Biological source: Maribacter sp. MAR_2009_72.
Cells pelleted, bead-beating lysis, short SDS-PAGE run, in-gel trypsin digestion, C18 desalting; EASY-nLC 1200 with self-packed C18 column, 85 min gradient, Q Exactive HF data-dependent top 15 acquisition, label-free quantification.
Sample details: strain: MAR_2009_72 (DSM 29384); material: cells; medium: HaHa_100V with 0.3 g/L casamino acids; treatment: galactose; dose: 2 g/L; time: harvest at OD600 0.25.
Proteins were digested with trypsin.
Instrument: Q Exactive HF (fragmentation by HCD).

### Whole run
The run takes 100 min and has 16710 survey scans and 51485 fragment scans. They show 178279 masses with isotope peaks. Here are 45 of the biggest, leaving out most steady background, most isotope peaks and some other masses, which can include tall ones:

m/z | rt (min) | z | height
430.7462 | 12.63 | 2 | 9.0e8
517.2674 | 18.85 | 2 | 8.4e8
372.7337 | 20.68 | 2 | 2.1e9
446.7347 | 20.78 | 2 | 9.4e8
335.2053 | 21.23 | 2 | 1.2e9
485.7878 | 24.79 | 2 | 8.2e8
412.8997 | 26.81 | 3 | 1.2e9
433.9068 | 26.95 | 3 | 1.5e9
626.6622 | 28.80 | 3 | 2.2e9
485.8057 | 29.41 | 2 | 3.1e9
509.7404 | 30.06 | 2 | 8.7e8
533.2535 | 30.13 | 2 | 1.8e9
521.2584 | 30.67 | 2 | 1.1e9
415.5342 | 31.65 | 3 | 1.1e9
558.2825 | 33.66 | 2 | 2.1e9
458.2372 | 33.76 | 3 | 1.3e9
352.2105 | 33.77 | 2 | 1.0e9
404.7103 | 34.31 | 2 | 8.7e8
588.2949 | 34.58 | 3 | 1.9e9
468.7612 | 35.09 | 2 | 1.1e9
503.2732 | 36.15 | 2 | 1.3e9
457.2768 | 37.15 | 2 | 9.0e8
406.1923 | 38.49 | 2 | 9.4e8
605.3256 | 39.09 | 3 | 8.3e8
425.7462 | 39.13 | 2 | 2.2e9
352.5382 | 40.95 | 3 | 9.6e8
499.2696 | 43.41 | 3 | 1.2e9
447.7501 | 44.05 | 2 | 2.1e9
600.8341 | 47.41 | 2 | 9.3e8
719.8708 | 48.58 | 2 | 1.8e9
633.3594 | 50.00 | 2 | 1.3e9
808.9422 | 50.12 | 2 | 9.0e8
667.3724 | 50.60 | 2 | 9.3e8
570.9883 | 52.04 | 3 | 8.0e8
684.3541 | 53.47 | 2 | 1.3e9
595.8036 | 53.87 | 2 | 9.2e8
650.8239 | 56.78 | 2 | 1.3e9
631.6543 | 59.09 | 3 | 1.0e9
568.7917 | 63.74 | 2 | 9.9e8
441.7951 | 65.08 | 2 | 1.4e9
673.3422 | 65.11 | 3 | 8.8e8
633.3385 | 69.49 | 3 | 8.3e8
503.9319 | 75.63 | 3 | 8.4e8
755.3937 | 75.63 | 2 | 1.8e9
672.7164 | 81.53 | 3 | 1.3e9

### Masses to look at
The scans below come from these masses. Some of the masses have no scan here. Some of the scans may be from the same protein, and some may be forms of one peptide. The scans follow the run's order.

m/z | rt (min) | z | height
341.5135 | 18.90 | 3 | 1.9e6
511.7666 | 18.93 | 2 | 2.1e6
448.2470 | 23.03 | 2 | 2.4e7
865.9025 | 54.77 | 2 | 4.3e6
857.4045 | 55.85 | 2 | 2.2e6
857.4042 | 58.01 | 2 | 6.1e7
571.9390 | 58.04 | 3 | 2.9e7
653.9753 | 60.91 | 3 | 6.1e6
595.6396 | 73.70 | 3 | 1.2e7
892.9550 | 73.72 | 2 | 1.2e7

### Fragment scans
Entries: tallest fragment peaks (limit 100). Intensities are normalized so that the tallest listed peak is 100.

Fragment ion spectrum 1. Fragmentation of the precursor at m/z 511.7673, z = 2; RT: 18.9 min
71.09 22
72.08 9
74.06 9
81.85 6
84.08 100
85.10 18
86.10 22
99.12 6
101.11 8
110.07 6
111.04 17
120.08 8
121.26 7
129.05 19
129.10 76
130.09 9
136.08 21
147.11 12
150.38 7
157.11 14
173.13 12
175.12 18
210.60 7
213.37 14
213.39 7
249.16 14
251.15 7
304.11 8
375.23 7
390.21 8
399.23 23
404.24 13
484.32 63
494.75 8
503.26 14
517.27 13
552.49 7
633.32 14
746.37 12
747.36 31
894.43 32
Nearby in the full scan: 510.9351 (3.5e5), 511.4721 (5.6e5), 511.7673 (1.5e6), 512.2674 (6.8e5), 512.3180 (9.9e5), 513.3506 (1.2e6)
Assignment: KFNEEISR
Confidence: very strong
Matched peaks: immonium K-17 (84.08), immonium L/I (86.10), a1 (101.11), immonium F (120.08), y1-18 (157.11), y1 (175.12), y3 (375.23), prec-17(2+) (503.26), y5 (633.32), y6 (747.36), y7 (894.43)

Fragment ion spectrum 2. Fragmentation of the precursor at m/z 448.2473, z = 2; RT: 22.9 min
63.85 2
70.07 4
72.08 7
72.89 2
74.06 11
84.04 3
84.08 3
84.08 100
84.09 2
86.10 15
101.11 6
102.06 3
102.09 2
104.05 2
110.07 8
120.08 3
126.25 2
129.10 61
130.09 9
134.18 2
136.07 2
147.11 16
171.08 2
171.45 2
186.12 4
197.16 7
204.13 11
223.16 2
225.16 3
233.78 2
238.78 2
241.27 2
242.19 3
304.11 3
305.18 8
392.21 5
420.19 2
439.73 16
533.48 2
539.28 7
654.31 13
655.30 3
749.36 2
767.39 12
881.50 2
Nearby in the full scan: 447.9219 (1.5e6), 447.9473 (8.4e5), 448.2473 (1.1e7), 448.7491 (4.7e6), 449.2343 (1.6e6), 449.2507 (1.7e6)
Assignment: KLDFSTGK
Confidence: very strong
Matched peaks: immonium T (74.06), immonium K-17 (84.08), immonium L/I (86.10), a1 (101.11), immonium F (120.08), y1-18 (129.10), y1-17 (130.09), y1 (147.11), y2-18 (186.12), y2 (204.13), b2-17 (225.16), b2 (242.19), y3 (305.18), y4 (392.21), prec-17(2+) (439.73), y5 (539.28), y6 (654.31), y7 (767.39)

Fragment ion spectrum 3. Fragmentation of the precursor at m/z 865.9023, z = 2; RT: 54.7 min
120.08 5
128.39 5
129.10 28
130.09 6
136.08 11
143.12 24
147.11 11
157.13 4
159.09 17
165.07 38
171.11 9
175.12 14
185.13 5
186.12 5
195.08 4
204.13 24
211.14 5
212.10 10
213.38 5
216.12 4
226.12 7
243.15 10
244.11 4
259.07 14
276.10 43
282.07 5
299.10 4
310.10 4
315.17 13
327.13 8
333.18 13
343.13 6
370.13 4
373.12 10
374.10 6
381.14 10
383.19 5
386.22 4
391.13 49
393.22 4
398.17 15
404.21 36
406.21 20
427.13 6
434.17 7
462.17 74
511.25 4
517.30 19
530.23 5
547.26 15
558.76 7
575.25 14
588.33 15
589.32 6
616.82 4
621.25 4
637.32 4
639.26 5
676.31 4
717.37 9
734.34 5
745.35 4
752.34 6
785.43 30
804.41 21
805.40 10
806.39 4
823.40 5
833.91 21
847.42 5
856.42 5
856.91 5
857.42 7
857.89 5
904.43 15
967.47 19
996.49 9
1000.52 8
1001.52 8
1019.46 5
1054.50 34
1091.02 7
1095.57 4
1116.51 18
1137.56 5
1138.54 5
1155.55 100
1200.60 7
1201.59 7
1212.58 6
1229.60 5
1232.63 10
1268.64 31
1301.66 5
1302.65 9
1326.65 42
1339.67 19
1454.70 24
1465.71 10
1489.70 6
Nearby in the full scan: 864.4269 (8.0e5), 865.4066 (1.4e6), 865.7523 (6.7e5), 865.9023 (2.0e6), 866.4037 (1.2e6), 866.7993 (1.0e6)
Assignment: M(ox)QDAITSYSEALAEGK as its M+1 isotope
Confidence: very strong
Matched peaks: y1-18 (129.10), y1-17 (130.09), immonium Y (136.08), y1 (147.11), internal AI-28 (157.13), internal AI (185.13), y2-18 (186.12), y2 (204.13), b2-64 (212.10), b2-17 (259.07), b2 (276.10), y3-18 (315.17), b3-64 (327.13), y3 (333.18), b3-18 (373.12), b3-17 (374.10), b3 (391.13), b4-64 (398.17), y4 (404.21), a4 (434.17), b4 (462.17), b5-64 (511.25), y5 (517.30), a5 (547.26), b5 (575.25), y6 (588.33), y7 (717.37), y8 (804.41), y9 (967.47), y10 (1054.50), y11 (1155.55), y12 (1268.64), y13 (1339.67), y14 (1454.70)

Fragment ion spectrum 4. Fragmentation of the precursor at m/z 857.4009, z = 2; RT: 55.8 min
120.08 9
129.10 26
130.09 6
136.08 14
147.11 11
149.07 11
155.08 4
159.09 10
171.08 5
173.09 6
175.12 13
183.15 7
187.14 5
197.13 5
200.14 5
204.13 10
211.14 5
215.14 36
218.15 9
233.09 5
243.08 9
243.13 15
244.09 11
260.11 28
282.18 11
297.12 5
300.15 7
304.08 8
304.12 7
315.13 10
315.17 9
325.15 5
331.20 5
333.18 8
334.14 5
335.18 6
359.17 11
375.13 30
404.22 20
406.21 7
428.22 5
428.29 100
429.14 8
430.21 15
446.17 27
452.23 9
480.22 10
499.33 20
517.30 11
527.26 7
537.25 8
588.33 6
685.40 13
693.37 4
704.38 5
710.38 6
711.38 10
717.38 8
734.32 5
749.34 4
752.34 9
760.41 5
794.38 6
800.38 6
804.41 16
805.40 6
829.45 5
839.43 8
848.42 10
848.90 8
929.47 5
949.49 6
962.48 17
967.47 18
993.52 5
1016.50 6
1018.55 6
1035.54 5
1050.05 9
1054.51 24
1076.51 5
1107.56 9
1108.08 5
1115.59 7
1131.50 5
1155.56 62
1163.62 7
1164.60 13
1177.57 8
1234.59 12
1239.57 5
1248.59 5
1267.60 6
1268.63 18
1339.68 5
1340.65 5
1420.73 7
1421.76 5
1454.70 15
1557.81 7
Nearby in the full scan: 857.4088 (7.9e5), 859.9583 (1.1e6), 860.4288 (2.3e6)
Assignment: MQDAITSYSEALAEGK
Confidence: very strong
Matched peaks: y1-18 (129.10), y1-17 (130.09), immonium Y (136.08), y1 (147.11), y2 (204.13), b2-17 (243.08), b2 (260.11), internal DAI (300.15), internal QDA (315.13), y3-18 (315.17), y3 (333.18), b3 (375.13), y4 (404.22), b4-17 (429.14), b4 (446.17), y5 (517.30), y6 (588.33), y7 (717.38), y8 (804.41), prec-17(2+) (848.90), y9 (967.47), y10 (1054.51), y11 (1155.56), y12 (1268.63), y13 (1339.68), y14 (1454.70)

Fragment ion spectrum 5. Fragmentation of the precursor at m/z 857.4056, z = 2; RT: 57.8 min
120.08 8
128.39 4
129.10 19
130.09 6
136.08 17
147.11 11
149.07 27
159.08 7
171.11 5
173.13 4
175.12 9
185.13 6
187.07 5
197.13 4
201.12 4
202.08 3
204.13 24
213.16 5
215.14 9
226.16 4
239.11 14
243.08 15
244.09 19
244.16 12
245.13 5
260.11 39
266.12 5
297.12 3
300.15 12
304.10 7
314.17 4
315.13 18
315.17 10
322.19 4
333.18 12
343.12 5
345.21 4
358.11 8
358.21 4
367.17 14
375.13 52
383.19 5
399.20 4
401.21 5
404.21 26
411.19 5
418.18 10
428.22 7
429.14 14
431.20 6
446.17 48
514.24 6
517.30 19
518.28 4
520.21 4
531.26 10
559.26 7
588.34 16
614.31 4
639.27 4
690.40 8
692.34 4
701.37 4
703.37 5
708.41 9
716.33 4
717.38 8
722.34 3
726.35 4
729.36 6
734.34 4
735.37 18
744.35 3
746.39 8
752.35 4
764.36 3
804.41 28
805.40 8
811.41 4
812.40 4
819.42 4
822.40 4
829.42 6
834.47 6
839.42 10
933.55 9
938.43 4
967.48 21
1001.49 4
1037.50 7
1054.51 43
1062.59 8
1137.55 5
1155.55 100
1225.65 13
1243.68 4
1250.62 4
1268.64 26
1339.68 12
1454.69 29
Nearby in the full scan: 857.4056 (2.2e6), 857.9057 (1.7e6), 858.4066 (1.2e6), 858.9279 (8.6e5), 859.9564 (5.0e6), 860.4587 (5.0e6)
The same precursor as scan 4, but 2 min later. Recurring here: that scan's y7, y8, y9, y10, y11, y12, y13 and y14.
Assignment: MQDAITSYSEALAEGK
Confidence: very strong
Matched peaks: y1-18 (129.10), y1-17 (130.09), immonium Y (136.08), y1 (147.11), internal DA-28 (159.08), internal AI (185.13), internal DA (187.07), internal IT-18 (197.13), y2 (204.13), internal IT (215.14), b2-17 (243.08), internal QD (244.09), b2 (260.11), internal DAI (300.15), internal QDA (315.13), y3-18 (315.17), y3 (333.18), b3-17 (358.11), b3 (375.13), y4 (404.21), a4 (418.18), internal QDAI (428.22), b4-17 (429.14), b4 (446.17), y5 (517.30), a5 (531.26), b5 (559.26), y6 (588.34), y7 (717.38), y8 (804.41), y9 (967.48), y10 (1054.51), y11 (1155.55), y12-18 (1250.62), y12 (1268.64), y13 (1339.68), y14 (1454.69)

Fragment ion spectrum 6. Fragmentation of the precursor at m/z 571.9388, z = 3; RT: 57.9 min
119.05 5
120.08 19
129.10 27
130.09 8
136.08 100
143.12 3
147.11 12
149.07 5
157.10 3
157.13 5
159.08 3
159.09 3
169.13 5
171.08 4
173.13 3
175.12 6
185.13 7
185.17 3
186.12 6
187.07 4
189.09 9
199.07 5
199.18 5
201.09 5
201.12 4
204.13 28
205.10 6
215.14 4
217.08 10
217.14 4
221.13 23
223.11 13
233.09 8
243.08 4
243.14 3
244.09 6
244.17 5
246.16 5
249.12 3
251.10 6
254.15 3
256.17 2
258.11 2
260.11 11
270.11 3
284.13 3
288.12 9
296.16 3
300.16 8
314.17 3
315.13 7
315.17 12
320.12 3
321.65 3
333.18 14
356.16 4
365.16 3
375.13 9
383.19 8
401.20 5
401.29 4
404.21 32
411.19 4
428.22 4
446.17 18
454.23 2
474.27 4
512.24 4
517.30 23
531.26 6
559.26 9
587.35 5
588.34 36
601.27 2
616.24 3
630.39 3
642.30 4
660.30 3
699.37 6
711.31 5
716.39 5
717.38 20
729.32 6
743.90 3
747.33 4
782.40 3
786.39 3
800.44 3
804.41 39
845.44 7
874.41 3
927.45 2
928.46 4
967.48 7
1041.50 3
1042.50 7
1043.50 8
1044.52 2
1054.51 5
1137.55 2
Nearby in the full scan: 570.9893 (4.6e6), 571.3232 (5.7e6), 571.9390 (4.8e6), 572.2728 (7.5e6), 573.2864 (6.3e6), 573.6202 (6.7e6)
The same neutral mass as scan 5, in a different charge state and at about the same time. The peaks in common include scan 5's y3, y4, y5, y6, y7, y8, y9 and y10.
Assignment: MQDAITSYSEALAEGK
Confidence: very strong
Matched peaks: y1-18 (129.10), y1-17 (130.09), immonium Y (136.08), y1 (147.11), internal AI-28 (157.13), internal DA-28 (159.08), internal TS-18 (171.08), internal AI (185.13), y2-18 (186.12), internal DA (187.07), internal TS (189.09), internal SE-18 (199.07), internal EA (201.09), y2 (204.13), internal IT (215.14), internal SE (217.08), internal SY-28 (223.11), internal SY-18 (233.09), b2-17 (243.08), internal QD (244.09), internal SY (251.10), internal ALA (256.17), internal AEG (258.11), b2 (260.11), internal SEA-18 (270.11), internal SEA (288.12), internal EAL-18 (296.16), internal DAI (300.16), internal EAL (314.17), internal QDA (315.13), y3-18 (315.17), y3 (333.18), b3 (375.13), internal DAIT (401.20), y4 (404.21), internal QDAI (428.22), b4 (446.17), y5 (517.30), a5 (531.26), b5 (559.26), y6 (588.34), b6-18 (642.30), b6 (660.30), y7-18 (699.37), y7 (717.38), b7-18 (729.32), b7 (747.33), y8-18 (786.39), y8 (804.41), y9 (967.48), y10 (1054.51), y11-18 (1137.55)

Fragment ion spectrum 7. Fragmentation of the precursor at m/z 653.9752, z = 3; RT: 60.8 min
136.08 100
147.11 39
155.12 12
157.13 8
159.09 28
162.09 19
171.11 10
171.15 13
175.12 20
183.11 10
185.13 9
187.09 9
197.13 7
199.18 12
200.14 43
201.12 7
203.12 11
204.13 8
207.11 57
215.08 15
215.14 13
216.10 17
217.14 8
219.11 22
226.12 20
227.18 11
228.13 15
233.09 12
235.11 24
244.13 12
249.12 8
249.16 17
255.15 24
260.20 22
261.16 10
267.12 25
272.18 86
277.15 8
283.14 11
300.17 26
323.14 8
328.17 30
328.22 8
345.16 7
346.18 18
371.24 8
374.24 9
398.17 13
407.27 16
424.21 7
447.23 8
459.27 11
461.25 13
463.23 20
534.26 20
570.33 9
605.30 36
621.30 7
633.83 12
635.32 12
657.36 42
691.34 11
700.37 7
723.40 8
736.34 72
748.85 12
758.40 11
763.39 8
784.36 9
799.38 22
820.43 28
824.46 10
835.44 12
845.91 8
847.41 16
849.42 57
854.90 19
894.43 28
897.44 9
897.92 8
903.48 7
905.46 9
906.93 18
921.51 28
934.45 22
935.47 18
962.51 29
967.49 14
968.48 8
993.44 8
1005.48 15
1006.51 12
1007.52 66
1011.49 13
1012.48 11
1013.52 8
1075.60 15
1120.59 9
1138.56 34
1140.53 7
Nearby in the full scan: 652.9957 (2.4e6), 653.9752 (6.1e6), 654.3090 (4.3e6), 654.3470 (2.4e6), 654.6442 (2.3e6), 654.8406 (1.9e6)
Assignment: FSQTDDKGNFYSYFIK
Confidence: very strong
Matched peaks: immonium Y (136.08), y1 (147.11), y3(2+) (204.13), a2 (207.11), b2 (235.11), y2 (260.20), y4-17(2+) (277.15), b3-18 (345.16), internal FYS (398.17), y3 (407.27), y4 (570.33), y10(2+) (633.83), y5 (657.36), y11(2+) (691.34), y12(2+) (748.85), y13(2+) (799.38), y6 (820.43), y14-17(2+) (854.90), y15-18(2+) (897.92), y15(2+) (906.93), y7 (967.49), b9 (993.44), y9 (1138.56)

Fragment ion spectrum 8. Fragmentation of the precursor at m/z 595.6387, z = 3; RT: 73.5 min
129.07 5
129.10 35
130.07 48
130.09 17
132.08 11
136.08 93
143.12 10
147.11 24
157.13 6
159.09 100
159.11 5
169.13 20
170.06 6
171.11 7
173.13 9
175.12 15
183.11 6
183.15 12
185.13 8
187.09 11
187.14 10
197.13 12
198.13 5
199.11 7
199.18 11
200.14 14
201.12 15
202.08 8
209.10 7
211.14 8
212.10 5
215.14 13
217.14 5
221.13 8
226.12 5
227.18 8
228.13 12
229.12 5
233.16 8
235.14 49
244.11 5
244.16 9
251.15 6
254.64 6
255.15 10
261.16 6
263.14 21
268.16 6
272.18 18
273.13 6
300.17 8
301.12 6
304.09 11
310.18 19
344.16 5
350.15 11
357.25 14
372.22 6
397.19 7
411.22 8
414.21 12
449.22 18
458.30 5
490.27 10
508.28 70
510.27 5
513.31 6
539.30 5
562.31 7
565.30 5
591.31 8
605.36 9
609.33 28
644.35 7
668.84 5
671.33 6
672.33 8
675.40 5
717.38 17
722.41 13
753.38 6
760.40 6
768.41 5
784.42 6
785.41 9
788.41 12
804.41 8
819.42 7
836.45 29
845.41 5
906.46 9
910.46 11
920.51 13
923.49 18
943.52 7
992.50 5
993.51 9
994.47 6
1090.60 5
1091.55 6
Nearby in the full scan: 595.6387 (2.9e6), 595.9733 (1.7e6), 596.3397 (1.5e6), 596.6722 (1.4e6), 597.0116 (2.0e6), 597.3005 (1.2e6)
Assignment: VYWLNWSNLTPTYK
Confidence: very strong
Matched peaks: y1-18 (129.10), y1-17 (130.09), immonium Y (136.08), y1 (147.11), immonium W (159.09), internal TP-28 (171.11), internal LT-28 (187.14), internal LT-18 (197.13), internal TP (199.11), internal LN-28 (200.14), internal SN (202.08), internal LT (215.14), internal LN (228.13), a2 (235.14), y4(2+) (254.64), b2 (263.14), internal WL-28 (272.18), internal WL (300.17), y2 (310.18), internal YW (350.15), y3 (411.22), internal WLN (414.21), b3 (449.22), y4-18 (490.27), y4 (508.28), b4 (562.31), y5-18 (591.31), y5 (609.33), y11(2+) (668.84), y6 (722.41), y12-17(2+) (753.38), y7-17 (819.42), y7 (836.45), b6-17 (845.41), y8-17 (906.46), y8 (923.49), y9-18 (1091.55)

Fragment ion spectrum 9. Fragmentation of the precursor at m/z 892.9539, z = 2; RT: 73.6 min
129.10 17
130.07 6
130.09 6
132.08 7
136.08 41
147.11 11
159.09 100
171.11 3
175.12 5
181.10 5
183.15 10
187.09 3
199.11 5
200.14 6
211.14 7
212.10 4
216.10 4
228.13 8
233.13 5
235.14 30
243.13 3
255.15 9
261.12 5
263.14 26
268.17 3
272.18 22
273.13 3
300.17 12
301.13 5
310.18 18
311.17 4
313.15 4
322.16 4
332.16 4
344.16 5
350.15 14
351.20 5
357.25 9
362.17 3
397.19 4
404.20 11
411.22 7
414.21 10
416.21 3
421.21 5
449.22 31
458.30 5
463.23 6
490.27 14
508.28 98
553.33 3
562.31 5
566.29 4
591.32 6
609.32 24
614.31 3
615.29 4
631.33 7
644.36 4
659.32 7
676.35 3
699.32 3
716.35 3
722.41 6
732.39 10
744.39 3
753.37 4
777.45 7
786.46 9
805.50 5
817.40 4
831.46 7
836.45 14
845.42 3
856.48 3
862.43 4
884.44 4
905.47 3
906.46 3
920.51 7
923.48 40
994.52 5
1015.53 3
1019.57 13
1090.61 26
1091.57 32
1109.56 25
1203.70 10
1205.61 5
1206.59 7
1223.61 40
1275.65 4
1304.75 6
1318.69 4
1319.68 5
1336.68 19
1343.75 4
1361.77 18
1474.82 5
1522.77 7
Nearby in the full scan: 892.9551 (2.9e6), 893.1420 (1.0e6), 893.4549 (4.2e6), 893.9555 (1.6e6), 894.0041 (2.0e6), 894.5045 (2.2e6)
The same neutral mass as scan 8, at another charge and at about the same time. Shared peaks include that scan's y1, y2, y3, y4, y5, y6, y7 and y8.
Assignment: VYWLNWSNLTPTYK
Confidence: very strong
Matched peaks: y1-18 (129.10), y1-17 (130.09), immonium Y (136.08), y1 (147.11), immonium W (159.09), internal TP-28 (171.11), internal TP-18 (181.10), internal TP (199.11), internal LN-28 (200.14), internal LN (228.13), a2 (235.14), b2 (263.14), internal WL-28 (272.18), internal NW-28 (273.13), internal WL (300.17), internal NW (301.13), y2 (310.18), internal YW-28 (322.16), internal PTY-18 (344.16), internal YW (350.15), internal PTY (362.17), y3 (411.22), internal WLN (414.21), internal SNLT (416.21), b3 (449.22), y4-18 (490.27), y4 (508.28), b4 (562.31), y5-18 (591.32), y5 (609.32), b5-17 (659.32), b5 (676.35), y6 (722.41), y12-17(2+) (753.37), y7 (836.45), b6 (862.43), prec-17(2+) (884.44), y8-18 (905.47), y8-17 (906.46), y8 (923.48), y9 (1109.56), y10-17 (1206.59), y10 (1223.61), y11-18 (1318.69), y11-18 iso1 (1319.68), y11 (1336.68), y12 (1522.77)

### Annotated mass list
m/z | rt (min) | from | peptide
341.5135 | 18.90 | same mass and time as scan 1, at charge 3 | KFNEEISR
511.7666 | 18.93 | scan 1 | KFNEEISR
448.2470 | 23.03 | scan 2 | KLDFSTGK
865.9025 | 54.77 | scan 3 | M(ox)QDAITSYSEALAEGK as its M+1 isotope
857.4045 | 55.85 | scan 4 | MQDAITSYSEALAEGK
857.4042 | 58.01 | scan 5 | MQDAITSYSEALAEGK
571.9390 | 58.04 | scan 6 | MQDAITSYSEALAEGK
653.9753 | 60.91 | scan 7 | FSQTDDKGNFYSYFIK
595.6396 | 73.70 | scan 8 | VYWLNWSNLTPTYK
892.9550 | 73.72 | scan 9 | VYWLNWSNLTPTYK